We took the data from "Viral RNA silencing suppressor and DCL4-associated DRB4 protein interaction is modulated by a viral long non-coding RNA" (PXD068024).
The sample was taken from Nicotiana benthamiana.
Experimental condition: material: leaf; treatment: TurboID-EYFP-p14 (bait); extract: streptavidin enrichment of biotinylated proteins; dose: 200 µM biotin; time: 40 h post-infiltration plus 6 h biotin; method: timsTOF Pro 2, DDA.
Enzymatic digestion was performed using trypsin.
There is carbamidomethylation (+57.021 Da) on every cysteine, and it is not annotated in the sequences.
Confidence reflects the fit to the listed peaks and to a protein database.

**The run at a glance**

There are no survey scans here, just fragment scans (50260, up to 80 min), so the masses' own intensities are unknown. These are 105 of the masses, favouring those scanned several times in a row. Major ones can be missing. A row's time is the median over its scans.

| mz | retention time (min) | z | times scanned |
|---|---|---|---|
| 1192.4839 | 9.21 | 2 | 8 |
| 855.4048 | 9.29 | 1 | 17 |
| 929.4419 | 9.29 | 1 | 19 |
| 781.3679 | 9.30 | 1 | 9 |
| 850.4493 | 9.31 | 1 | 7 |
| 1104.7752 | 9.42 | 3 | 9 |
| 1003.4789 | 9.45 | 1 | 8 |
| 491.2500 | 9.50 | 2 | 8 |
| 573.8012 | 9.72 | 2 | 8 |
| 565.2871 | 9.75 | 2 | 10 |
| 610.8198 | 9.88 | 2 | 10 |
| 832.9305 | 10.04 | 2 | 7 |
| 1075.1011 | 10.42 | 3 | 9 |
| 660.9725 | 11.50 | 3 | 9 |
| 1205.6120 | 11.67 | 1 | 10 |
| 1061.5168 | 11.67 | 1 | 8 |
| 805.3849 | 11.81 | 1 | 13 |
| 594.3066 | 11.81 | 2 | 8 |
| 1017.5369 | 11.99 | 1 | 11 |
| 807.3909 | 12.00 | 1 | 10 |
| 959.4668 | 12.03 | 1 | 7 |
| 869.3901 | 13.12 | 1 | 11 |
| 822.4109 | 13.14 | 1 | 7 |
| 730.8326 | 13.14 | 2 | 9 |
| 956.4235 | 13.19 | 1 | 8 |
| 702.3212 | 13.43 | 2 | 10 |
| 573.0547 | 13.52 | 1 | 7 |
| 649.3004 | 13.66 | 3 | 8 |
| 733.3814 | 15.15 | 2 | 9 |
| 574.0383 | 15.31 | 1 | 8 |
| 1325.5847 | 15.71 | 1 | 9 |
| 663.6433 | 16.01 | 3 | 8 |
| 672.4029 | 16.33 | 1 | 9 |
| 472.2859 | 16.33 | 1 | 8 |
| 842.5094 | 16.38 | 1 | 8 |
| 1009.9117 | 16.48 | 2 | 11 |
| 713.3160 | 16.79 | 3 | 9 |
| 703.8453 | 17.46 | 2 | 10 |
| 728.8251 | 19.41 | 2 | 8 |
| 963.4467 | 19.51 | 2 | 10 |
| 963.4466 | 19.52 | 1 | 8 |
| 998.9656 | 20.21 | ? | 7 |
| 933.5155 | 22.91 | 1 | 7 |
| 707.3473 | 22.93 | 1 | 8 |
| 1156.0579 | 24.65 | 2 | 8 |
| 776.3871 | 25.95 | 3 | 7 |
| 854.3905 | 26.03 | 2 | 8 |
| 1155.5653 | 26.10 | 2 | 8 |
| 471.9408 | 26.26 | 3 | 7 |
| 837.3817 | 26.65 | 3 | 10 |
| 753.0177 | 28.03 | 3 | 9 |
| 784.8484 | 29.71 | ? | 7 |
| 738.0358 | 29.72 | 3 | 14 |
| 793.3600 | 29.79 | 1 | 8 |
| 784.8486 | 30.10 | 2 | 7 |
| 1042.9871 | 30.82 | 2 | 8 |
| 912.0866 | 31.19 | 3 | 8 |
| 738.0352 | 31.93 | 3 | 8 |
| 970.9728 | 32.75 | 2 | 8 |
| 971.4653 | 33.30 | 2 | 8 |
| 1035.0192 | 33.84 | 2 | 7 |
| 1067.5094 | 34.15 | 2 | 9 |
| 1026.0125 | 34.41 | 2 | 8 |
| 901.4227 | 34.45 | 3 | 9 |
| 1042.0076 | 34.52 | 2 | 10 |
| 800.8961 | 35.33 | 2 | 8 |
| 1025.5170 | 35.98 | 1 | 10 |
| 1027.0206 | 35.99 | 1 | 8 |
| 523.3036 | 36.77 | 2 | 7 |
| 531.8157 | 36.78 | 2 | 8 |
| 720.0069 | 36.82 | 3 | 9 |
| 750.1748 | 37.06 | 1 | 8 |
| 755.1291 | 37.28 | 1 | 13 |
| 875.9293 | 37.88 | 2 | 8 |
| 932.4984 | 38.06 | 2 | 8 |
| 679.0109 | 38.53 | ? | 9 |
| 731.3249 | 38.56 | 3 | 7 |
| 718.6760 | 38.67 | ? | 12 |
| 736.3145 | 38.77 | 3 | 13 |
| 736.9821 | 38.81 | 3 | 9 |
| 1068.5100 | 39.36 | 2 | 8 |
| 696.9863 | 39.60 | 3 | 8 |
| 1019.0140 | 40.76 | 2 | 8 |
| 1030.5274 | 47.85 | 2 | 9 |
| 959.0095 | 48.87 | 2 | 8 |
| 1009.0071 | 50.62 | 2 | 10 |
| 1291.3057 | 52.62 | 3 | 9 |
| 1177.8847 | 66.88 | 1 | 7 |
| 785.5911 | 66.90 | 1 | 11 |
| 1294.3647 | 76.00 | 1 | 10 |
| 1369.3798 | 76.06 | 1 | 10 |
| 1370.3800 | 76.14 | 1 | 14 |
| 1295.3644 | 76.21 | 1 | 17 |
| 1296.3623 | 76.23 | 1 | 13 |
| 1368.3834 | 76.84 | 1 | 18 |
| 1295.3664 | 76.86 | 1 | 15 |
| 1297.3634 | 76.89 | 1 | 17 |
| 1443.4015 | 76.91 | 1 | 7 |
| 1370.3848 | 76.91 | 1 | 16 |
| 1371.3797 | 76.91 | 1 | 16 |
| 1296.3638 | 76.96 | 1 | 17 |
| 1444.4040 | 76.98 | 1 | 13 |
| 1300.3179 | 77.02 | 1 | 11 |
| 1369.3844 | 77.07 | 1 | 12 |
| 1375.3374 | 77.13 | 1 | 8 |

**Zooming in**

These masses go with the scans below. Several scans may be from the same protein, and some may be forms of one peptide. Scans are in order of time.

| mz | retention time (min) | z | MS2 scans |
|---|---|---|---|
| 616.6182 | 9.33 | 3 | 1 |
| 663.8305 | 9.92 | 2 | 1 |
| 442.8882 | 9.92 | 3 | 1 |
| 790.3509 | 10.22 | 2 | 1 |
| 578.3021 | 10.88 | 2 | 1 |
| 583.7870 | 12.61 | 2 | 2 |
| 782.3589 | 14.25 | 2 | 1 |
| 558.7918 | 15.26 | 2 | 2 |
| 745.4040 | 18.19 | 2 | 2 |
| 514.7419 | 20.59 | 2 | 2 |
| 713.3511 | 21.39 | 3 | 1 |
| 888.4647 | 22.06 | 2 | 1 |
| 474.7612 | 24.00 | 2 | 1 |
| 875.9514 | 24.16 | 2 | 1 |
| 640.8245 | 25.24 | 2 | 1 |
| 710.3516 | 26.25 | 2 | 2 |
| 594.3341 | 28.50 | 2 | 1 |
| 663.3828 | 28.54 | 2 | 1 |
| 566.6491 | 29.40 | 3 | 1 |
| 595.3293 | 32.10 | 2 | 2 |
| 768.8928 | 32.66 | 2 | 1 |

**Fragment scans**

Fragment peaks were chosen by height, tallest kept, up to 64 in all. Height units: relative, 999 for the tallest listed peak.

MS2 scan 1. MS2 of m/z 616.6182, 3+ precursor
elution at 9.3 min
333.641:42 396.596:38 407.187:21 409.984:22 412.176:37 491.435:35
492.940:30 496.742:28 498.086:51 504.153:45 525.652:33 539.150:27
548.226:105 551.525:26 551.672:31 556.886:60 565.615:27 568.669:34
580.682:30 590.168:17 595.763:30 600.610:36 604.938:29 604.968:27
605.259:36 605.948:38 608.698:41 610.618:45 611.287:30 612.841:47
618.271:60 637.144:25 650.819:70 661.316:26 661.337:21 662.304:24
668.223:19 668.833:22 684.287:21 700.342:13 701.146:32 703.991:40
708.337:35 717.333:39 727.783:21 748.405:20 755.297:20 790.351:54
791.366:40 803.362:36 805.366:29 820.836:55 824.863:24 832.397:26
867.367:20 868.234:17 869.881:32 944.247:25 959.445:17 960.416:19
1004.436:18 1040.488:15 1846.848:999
Proposed peptide: not identified

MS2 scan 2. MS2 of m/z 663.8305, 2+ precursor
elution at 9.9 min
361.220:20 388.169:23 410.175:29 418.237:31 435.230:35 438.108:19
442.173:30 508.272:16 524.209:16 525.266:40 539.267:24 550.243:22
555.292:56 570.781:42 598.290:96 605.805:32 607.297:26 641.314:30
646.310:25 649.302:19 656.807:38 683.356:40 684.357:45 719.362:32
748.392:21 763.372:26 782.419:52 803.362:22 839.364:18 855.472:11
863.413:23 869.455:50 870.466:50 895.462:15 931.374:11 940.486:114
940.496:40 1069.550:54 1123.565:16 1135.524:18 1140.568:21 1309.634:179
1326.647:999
Proposed peptide: WAEASVQHGSVR - 0.99
Source protein: Uncharacterized protein LOC104229137 (LOC104229137, A0A1U7WRU7, Nicotiana sylvestris)
Peak assignments:
ion	m/z
y_3	361.220
y_4	418.237
y_5	555.292
y_6	683.356
y_7	782.419
y_8	869.455
y_8^2	435.230
y_9	940.496
y_10	1069.550
y_11	1140.568
y_11^2	570.781
y_11-NH3	1123.565
b_11-NH3	1135.524
precursor	1326.647
y_8 isotope	870.466

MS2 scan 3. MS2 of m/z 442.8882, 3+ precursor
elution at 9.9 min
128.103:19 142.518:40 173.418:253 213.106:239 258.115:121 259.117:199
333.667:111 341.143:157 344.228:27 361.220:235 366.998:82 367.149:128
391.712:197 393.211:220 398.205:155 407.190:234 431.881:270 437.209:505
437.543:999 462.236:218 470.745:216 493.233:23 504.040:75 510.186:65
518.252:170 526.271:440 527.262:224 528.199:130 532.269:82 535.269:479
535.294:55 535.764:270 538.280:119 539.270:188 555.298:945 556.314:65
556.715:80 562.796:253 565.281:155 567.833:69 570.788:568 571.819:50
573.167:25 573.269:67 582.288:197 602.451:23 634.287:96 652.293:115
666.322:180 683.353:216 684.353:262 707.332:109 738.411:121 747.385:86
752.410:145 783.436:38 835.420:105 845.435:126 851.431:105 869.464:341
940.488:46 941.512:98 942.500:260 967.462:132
The same neutral mass as scan 2, in a different charge state and at about the same time. Recurring here: scan 2's y_3, y_5, y_6, y_8, y_9 and y_11^2.
Proposed peptide: WAEASVQHGSVR - 0.99
Source protein: Uncharacterized protein LOC104229137 (LOC104229137, A0A1U7WRU7, Nicotiana sylvestris)
Peak assignments:
ion	m/z
y_3	361.220
y_5	555.298
y_6	683.353
y_7^2	391.712
y_8	869.464
y_9	940.488
y_9^2	470.745
y_10^2	535.269
y_11^2	570.788
y_5-NH3	538.280
y_6-NH3	666.322
y_6-NH3^2	333.667
y_8-H2O	851.431
y_9-NH3^2	462.236
y_10-H2O^2	526.271
precursor-NH3^3	437.209

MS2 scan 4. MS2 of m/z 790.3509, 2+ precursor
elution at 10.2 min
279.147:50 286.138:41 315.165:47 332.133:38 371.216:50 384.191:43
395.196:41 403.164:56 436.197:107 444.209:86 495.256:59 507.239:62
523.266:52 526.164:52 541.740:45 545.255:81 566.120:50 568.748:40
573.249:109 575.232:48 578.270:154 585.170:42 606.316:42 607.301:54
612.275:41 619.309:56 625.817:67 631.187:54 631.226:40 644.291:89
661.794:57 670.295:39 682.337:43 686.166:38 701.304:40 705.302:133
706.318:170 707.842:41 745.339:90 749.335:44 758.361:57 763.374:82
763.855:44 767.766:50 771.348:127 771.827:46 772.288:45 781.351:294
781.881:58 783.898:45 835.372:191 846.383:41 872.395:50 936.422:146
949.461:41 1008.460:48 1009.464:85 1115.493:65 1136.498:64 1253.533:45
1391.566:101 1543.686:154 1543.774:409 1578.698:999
Proposed peptide: GISADEATEQAANM(+15.99)R - 0.99
Source protein: Uncharacterized protein LOC104229137 (LOC104229137, A0A1U7WRU7, Nicotiana sylvestris)
Peak assignments:
ion	m/z
y_3	436.197
y_4	507.239
y_5	578.270
y_6	706.318
y_7	835.372
y_8	936.422
y_10	1136.498
y_10^2	568.748
y_12^2	661.794
y_13^2	705.302
b_5	444.209
b_6	573.249
b_7	644.291
b_8	745.339
y_13-H2O	1391.566
a_6	545.255
precursor-H2O^2	781.351

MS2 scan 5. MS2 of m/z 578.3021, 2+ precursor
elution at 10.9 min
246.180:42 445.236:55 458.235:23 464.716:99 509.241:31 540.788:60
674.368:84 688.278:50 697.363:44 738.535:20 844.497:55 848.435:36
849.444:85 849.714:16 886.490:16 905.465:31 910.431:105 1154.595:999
Proposed peptide: GLHSSIEADVK - 0.90
Source protein: Splicing factor Cactin (LOC104237733, A0A1U7XTK6, Nicotiana sylvestris)
Peak assignments:
ion	m/z
y_2	246.180
y_6	674.368
y_8	848.435
b_9	910.431
y_10-H2O^2	540.788

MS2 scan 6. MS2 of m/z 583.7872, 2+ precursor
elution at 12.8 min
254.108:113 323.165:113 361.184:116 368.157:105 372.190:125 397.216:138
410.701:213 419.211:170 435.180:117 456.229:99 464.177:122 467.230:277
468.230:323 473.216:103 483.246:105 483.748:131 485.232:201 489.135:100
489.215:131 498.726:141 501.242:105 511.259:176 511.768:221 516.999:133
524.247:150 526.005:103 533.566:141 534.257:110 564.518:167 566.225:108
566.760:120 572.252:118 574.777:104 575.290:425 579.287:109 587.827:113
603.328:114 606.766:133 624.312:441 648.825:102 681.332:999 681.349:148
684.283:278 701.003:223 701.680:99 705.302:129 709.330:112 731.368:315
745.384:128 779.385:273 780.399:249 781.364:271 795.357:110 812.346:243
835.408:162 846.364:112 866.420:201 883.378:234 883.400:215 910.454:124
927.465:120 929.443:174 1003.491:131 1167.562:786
Proposed peptide: LGIAQDDGSYK - 0.90
Source protein: Costars family protein (LOC104239470, A0A1U7XZK3, Nicotiana sylvestris)
Peak assignments:
ion	m/z
y_3	397.216
y_6	684.283
y_7	812.346
y_8	883.378
y_9^2	498.726
precursor-H2O^2	574.777
Likely interfering peptide: SGGPSVGGFSSAR, 2+, precursor 583.28. Ions: b_6 485.232, y_6 624.312, y_7 681.332, y_8 780.399

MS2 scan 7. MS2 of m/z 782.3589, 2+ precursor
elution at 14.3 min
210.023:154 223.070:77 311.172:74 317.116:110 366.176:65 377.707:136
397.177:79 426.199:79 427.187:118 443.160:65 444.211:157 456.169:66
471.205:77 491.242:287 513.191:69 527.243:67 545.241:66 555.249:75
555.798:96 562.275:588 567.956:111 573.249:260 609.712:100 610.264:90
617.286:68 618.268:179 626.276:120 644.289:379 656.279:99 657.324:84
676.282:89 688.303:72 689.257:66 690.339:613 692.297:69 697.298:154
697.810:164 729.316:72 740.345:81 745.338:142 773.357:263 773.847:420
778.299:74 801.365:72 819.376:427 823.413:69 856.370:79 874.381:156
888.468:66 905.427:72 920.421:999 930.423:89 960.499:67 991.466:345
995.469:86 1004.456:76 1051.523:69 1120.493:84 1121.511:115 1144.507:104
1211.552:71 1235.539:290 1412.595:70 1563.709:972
Relative to scan 4, the neutral mass is about 15.98 Da lighter. The peaks in common include scan 4's b_5, b_6, b_7 and b_8. Moved by the same mass: that scan's y_5 to 562.275, y_6 to 690.339, y_7 to 819.376, y_8 to 920.421, y_10 to 1120.493.
Proposed peptide: GISADEATEQAANMR - 0.99
Source protein: Uncharacterized protein LOC104229137 (LOC104229137, A0A1U7WRU7, Nicotiana sylvestris)
Peak assignments:
ion	m/z
y_4	491.242
y_5	562.275
y_6	690.339
y_7	819.376
y_8	920.421
y_9	991.466
y_10	1120.493
y_11	1235.539
y_11^2	618.268
y_13^2	697.298
b_5	444.211
b_6	573.249
b_7	644.289
b_8	745.338
b_9	874.381
b_12	1144.507
y_5-NH3	545.241
y_7-H2O	801.365
y_13-H2O^2	688.303
b_4-H2O	311.172
b_5-H2O	426.199
b_6-H2O	555.249
b_7-H2O	626.276
b_9-H2O	856.370
precursor-H2O^2	773.357
precursor-NH3^2	773.847
precursor	1563.709

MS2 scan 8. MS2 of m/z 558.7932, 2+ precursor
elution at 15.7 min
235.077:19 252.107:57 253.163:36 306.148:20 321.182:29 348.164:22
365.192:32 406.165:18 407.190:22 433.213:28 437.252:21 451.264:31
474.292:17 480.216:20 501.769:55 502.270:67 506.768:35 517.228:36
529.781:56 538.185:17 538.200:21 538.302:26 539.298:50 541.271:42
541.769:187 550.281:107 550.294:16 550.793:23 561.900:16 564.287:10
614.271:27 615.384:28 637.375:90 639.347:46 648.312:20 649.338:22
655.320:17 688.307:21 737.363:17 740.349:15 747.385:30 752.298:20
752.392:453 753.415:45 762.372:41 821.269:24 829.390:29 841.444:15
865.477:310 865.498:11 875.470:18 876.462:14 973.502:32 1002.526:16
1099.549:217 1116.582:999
Proposed peptide: NHIDVSYLR - 0.99
Source protein: Uncharacterized protein LOC104229137 (LOC104229137, A0A1U7WRU7, Nicotiana sylvestris)
Peak assignments:
ion	m/z
y_3	451.264
y_4	538.302
y_5	637.375
y_6	752.392
y_7	865.477
y_8	1002.526
y_8^2	501.769
b_2	252.107
b_3	365.192
b_4	480.216
b_7	829.390
b_3-NH3	348.164
b_6-H2O	648.312
precursor-NH3^2	550.281
precursor	1116.582
y_8^2 isotope	502.270

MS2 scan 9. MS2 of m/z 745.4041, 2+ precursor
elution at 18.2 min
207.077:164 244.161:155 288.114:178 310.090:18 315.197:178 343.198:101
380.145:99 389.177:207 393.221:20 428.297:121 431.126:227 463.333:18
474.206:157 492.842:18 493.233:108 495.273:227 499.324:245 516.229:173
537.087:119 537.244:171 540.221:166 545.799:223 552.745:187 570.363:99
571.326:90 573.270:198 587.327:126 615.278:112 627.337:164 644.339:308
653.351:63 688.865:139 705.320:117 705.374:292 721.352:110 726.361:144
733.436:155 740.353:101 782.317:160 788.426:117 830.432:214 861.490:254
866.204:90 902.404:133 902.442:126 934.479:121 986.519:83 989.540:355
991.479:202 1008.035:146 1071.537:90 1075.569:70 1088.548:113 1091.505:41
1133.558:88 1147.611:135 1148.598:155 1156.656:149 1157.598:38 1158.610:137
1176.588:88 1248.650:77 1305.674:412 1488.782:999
Proposed peptide: LAGTGTQQYAALAPK - 0.99
Source protein: Scarecrow-like protein 14 (LOC104216487, A0A1U7V9X2, Nicotiana sylvestris)
Peak assignments:
ion	m/z
y_2	244.161
y_3	315.197
y_5	499.324
y_6	570.363
y_7	733.436
y_8	861.490
y_9	989.540
y_9^2	495.273
y_10^2	545.799
y_11	1147.611
y_12	1248.650
y_13	1305.674
y_13^2	653.351
y_14^2	688.865
b_4	343.198
b_10	991.479
y_13-H2O^2	644.339
b_8-NH3	740.353
b_9-H2O	902.442
b_12-H2O	1157.598

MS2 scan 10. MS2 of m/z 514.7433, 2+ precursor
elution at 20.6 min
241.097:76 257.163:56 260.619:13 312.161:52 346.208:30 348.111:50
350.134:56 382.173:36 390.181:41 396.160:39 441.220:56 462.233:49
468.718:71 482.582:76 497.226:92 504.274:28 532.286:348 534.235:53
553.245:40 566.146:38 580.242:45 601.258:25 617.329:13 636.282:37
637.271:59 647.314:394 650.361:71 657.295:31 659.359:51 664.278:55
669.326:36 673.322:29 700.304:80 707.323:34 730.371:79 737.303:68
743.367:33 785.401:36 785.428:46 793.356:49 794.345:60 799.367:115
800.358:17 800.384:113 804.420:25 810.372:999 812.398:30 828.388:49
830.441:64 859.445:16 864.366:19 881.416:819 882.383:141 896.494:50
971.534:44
Proposed peptide: FAYDWAQK - 0.99
Source protein: a variant or close relative of Uncharacterized protein LOC104229137 (LOC104229137, A0A1U7WRU7, Nicotiana sylvestris)
Peak assignments:
ion	m/z
y_3	346.208
y_4	532.286
y_5	647.314
y_6	810.372
y_7	881.416
y_7^2	441.220
b_3	382.173
b_7	882.383
y_2-H2O	257.163
y_6-NH3	793.356
b_7-H2O	864.366
int AYD	350.134

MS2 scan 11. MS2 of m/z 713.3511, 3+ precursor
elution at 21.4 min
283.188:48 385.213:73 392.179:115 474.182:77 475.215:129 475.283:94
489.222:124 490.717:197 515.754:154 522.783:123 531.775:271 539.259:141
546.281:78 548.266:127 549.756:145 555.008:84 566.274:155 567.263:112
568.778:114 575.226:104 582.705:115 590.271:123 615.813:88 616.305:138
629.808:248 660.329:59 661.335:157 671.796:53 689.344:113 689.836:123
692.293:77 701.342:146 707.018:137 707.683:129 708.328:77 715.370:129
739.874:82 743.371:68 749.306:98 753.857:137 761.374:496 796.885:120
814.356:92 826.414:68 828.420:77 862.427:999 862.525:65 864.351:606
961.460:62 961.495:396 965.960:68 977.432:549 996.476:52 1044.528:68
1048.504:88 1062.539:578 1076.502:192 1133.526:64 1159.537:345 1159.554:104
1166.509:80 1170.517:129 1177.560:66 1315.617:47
Proposed peptide: YRDQEGDLVTVTTNEELR - 0.99
Source protein: Uncharacterized protein LOC104229137 (LOC104229137, A0A1U7WRU7, Nicotiana sylvestris)
Peak assignments:
ion	m/z
y_4	546.281
y_5	660.329
y_6	761.374
y_7	862.427
y_8	961.495
y_9	1062.539
y_9^2	531.775
b_5	692.293
b_7	864.351
b_8	977.432
b_8^2	489.222
b_9	1076.502
b_10	1177.560
b_12^2	689.344
b_13^2	739.874
b_14^2	796.885
y_6-H2O	743.371
y_9-H2O	1044.528
y_13-NH3^2	715.370
b_10-H2O	1159.537
b_11-H2O^2	629.808
a_9	1048.504
precursor-NH3^3	707.683
int TNEE	474.182

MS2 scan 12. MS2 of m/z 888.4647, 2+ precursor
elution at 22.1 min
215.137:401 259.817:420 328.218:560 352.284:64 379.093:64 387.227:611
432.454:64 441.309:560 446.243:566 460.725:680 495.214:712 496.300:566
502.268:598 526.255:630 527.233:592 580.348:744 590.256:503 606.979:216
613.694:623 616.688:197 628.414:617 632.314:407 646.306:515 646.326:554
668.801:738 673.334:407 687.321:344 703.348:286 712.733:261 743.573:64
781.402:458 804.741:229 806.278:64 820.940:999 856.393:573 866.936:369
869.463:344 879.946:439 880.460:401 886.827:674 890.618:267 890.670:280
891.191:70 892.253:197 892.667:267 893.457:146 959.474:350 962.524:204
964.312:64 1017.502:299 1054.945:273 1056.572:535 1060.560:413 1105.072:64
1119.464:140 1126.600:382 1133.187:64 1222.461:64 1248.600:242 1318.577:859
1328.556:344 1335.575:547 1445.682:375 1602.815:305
Proposed peptide: TLLISCAQSVAADDRR - 0.90
Source protein: Scarecrow-like protein 14 (LOC104216487, A0A1U7V9X2, Nicotiana sylvestris)
Peak assignments:
ion	m/z
y_3	446.243
y_5	632.314
y_6	703.348
y_9	1017.502
y_12	1335.575
y_14^2	781.402
b_2	215.137
b_3	328.218
b_4	441.309
b_14	1445.682
y_12-NH3	1318.577
b_8-H2O	869.463
b_11-H2O	1126.600
precursor-NH3^2	879.946

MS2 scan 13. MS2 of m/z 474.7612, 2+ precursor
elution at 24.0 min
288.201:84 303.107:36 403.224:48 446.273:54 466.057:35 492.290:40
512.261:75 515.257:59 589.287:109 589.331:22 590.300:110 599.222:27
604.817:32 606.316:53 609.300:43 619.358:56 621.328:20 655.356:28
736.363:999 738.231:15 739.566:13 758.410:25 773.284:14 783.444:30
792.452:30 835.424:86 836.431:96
Proposed peptide: LVFGEDIR - 0.99
Source protein: Uncharacterized protein LOC104229137 (LOC104229137, A0A1U7WRU7, Nicotiana sylvestris)
Peak assignments:
ion	m/z
y_2	288.201
y_3	403.224
y_5	589.287
y_6	736.363
y_7	835.424

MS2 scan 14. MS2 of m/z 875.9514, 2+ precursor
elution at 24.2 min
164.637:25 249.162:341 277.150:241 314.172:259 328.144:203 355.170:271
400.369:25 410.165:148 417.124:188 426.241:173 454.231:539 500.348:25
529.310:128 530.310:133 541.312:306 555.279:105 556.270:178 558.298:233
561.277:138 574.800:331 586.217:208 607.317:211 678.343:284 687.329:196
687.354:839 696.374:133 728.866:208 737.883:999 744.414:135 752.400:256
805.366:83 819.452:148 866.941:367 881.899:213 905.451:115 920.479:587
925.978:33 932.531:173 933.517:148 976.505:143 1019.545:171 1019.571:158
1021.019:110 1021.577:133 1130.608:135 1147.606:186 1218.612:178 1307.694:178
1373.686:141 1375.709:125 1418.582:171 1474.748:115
Proposed peptide: YITPEQVPAQYGGLSK - 0.90
Source protein: Patellin-3-like (LOC104225287, A0A1U7WL04, Nicotiana sylvestris)
Peak assignments:
ion	m/z
y_7	752.400
y_9	920.479
y_10	1019.545
y_11	1147.606
y_13	1373.686
y_13^2	687.354
y_14	1474.748
y_14^2	737.883
b_2	277.150
y_6-NH3	607.317
y_13-H2O^2	678.343
y_14-H2O^2	728.866
a_2	249.162
precursor-H2O^2	866.941
int PEQV	454.231

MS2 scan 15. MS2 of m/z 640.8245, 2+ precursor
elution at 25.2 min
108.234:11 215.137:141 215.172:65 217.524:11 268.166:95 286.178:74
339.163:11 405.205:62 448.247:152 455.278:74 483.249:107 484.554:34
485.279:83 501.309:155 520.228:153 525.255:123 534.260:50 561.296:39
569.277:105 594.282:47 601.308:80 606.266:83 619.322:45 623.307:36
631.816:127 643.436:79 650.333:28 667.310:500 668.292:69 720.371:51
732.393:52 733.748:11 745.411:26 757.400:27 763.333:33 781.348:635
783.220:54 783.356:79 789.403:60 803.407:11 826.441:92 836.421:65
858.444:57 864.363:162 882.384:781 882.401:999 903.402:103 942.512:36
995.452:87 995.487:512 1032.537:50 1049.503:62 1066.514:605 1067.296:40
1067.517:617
Proposed peptide: TIALTNFDTER - 0.99
Source protein: Norsolorinic acid reductase B (LOC104245269, A0A1U7Y7R8, Nicotiana sylvestris)
Peak assignments:
ion	m/z
y_3	405.205
y_4	520.228
y_5	667.310
y_6	781.348
y_7	882.401
y_8	995.487
y_9	1066.514
b_2	215.137
b_3	286.178
y_6-H2O	763.333
y_9-NH3	1049.503
y_9-NH3^2	525.255
b_3-H2O	268.166
b_8-H2O	858.444
precursor-H2O^2	631.816
y_9 isotope	1067.517

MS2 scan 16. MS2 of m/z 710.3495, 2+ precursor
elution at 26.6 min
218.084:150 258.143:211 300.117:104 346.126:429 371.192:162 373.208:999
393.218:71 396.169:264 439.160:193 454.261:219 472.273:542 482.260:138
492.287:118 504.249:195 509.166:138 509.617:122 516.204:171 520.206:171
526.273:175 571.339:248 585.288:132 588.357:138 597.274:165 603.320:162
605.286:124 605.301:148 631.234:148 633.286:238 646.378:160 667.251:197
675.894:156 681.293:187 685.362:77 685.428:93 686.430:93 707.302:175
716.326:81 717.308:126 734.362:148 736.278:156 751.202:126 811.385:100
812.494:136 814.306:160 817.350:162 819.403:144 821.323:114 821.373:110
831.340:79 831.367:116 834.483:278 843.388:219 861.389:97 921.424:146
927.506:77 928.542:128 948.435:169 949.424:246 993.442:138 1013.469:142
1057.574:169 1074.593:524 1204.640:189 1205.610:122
Proposed peptide: SEEFDQLVVPEK - 0.99
Source protein: fumarate hydratase (LOC104227687, A0A1U7WUB3, Nicotiana sylvestris)
Peak assignments:
ion	m/z
y_3	373.208
y_4	472.273
y_5	571.339
y_7	812.494
y_8	927.506
y_9	1074.593
b_3	346.126
b_6	736.278
b_8	948.435
y_2-H2O	258.143
y_4-H2O	454.261
y_9-NH3	1057.574
b_7-H2O	831.340
int FDQL	504.249
int EFDQ	520.206

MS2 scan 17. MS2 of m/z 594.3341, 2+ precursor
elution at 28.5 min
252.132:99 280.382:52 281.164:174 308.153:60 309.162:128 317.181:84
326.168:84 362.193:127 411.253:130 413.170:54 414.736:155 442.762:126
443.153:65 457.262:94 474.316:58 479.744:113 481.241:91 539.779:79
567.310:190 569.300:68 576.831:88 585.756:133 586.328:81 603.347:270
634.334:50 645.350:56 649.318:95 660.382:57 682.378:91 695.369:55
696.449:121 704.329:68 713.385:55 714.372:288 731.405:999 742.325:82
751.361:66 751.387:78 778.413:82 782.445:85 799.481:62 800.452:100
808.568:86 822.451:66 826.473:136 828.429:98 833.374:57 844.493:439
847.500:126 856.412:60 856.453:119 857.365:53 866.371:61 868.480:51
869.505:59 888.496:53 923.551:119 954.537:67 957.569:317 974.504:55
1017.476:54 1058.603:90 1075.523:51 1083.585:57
Proposed peptide: ETLLQQLQSK - 0.99
Source protein: Uncharacterized protein LOC104233869 (LOC104233869, A0A1U7XGP9, Nicotiana sylvestris)
Peak assignments:
ion	m/z
y_5	603.347
y_6	731.405
y_7	844.493
y_8	957.569
y_9	1058.603
b_4	457.262
b_6	713.385
b_7	826.473
b_8	954.537
y_5-NH3	586.328
y_6-NH3	714.372
b_3-H2O	326.168
b_5-H2O	567.310
b_6-H2O	695.369

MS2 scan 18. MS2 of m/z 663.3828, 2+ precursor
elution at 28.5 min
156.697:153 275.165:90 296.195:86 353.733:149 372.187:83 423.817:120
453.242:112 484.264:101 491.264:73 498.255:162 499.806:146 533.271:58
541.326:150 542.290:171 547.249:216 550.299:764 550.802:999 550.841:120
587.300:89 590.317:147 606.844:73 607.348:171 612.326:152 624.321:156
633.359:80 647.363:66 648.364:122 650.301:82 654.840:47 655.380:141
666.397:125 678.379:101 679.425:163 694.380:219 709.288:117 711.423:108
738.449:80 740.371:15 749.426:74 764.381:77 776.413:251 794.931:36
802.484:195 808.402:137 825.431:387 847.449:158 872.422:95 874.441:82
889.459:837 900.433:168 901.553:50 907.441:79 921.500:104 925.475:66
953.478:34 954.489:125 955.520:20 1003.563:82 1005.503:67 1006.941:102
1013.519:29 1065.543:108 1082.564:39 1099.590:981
Proposed peptide: no reliable match

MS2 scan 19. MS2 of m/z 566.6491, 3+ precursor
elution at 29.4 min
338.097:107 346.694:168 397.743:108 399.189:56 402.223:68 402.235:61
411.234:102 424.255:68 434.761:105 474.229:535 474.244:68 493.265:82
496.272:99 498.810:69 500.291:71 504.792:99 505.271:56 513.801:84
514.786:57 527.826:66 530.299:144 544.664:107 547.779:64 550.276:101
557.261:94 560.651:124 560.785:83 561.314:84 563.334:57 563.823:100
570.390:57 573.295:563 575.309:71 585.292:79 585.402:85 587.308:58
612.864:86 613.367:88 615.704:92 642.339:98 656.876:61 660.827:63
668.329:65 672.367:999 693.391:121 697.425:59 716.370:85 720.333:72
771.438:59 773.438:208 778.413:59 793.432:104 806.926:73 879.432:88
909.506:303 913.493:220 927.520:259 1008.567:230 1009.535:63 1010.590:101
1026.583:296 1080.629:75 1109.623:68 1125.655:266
Proposed peptide: LKNLLDETVVVDSPR - 0.90
Source protein: Scarecrow-like protein 14 (LOC104216487, A0A1U7V9X2, Nicotiana sylvestris)
Peak assignments:
ion	m/z
y_4	474.229
y_5	573.295
y_6	672.367
y_7	771.438
b_6	697.425
b_8	927.520
b_9	1026.583
b_9^2	513.801
b_10	1125.655
b_10^2	563.334
b_11^2	612.864
y_10-NH3^2	550.276
b_8-H2O	909.506
b_9-H2O	1008.567
b_9-H2O^2	504.792
precursor-H2O^3	560.651
int VDSP	399.189
b_11^2 isotope	613.367

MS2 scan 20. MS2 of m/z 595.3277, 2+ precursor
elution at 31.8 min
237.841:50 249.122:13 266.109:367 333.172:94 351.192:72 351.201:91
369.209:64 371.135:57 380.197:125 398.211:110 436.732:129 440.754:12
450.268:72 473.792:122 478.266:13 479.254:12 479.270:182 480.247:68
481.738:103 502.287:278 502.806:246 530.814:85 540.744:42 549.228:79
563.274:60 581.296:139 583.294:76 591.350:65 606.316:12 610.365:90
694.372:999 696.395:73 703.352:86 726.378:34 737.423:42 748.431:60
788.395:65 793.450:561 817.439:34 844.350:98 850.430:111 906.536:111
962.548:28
Proposed peptide: EGPLVITFEGK - 0.99
Source protein: FAD synthase (LOC104212949, A0A1U7VFK0, Nicotiana sylvestris)
Peak assignments:
ion	m/z
y_3	333.172
y_4	480.247
y_5	581.296
y_6	694.372
y_7	793.450
y_8	906.536
y_9^2	502.287
y_10^2	530.814
y_5-H2O	563.274
b_3-H2O	266.109
b_5-H2O	478.266
b_6-H2O	591.350
int TF	249.122

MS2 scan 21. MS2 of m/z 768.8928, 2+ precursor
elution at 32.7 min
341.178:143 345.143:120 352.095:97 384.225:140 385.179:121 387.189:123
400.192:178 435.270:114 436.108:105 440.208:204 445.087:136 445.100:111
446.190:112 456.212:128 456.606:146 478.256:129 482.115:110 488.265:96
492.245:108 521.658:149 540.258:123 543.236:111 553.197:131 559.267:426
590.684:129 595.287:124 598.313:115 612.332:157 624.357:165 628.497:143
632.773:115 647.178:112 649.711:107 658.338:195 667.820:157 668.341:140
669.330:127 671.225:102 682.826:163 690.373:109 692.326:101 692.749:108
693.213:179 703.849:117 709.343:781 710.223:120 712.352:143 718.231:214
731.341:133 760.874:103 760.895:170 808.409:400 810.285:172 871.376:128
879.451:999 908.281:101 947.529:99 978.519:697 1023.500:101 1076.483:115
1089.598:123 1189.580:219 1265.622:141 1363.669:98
Proposed peptide: LASGETVAVNCLFR - 0.99
Source protein: Scarecrow-like protein 14 (LOC104216487, A0A1U7V9X2, Nicotiana sylvestris)
Peak assignments:
ion	m/z
y_3	435.270
y_5	709.343
y_6	808.409
y_7	879.451
y_8	978.519
y_11	1265.622
y_13^2	712.352
b_6	559.267
b_7	658.338
y_5-NH3	692.326
y_12-H2O^2	667.820
b_5-H2O	440.208
int VAVN	384.225
int GETV	387.189

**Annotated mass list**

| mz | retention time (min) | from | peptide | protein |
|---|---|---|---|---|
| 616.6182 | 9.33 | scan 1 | unknown | - |
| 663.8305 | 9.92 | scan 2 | WAEASVQHGSVR | Uncharacterized protein LOC104229137 (A0A1U7WRU7) |
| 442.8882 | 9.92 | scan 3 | WAEASVQHGSVR | Uncharacterized protein LOC104229137 (A0A1U7WRU7) |
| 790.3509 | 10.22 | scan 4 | GISADEATEQAANM(+15.99)R | Uncharacterized protein LOC104229137 (A0A1U7WRU7) |
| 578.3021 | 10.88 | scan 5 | GLHSSIEADVK | Splicing factor Cactin (A0A1U7XTK6) |
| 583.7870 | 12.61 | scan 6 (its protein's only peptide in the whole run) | LGIAQDDGSYK | Costars family protein (A0A1U7XZK3) (rests on one peptide) |
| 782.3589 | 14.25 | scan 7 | GISADEATEQAANMR | Uncharacterized protein LOC104229137 (A0A1U7WRU7) |
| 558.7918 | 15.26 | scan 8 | NHIDVSYLR | Uncharacterized protein LOC104229137 (A0A1U7WRU7) |
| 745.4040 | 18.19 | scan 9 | LAGTGTQQYAALAPK | Scarecrow-like protein 14 (A0A1U7V9X2) |
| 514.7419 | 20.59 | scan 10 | FAYDWAQK | a variant or close relative of Uncharacterized protein LOC104229137 (A0A1U7WRU7) |
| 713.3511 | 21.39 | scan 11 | YRDQEGDLVTVTTNEELR | Uncharacterized protein LOC104229137 (A0A1U7WRU7) |
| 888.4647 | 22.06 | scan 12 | TLLISCAQSVAADDRR | Scarecrow-like protein 14 (A0A1U7V9X2) |
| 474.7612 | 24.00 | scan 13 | LVFGEDIR | Uncharacterized protein LOC104229137 (A0A1U7WRU7) |
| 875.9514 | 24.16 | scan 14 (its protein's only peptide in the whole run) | YITPEQVPAQYGGLSK | Patellin-3-like (A0A1U7WL04) (rests on one peptide) |
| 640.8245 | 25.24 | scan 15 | TIALTNFDTER | Norsolorinic acid reductase B (A0A1U7Y7R8) |
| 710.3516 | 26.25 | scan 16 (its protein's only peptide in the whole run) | SEEFDQLVVPEK | fumarate hydratase (A0A1U7WUB3) (rests on one peptide) |
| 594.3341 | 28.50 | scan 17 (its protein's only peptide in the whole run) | ETLLQQLQSK | Uncharacterized protein LOC104233869 (A0A1U7XGP9) (rests on one peptide) |
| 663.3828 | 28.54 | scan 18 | unknown | - |
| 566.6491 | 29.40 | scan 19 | LKNLLDETVVVDSPR | Scarecrow-like protein 14 (A0A1U7V9X2) |
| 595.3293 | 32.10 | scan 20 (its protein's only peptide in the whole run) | EGPLVITFEGK | FAD synthase (A0A1U7VFK0) (rests on one peptide) |
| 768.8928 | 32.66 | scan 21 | LASGETVAVNCLFR | Scarecrow-like protein 14 (A0A1U7V9X2) |

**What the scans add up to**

- Scans 2, 3, 4, 7, 8, 10, 11 and 13: 6 peptides of Uncharacterized protein LOC104229137 (LOC104229137, A0A1U7WRU7, Nicotiana sylvestris) or of its close relatives.
- Scans 9, 12, 19 and 21: 4 peptides of Scarecrow-like protein 14 (LOC104216487, A0A1U7V9X2, Nicotiana sylvestris). These scans cover residues 373-388, 423-437 and 565-593 of its 745 residues.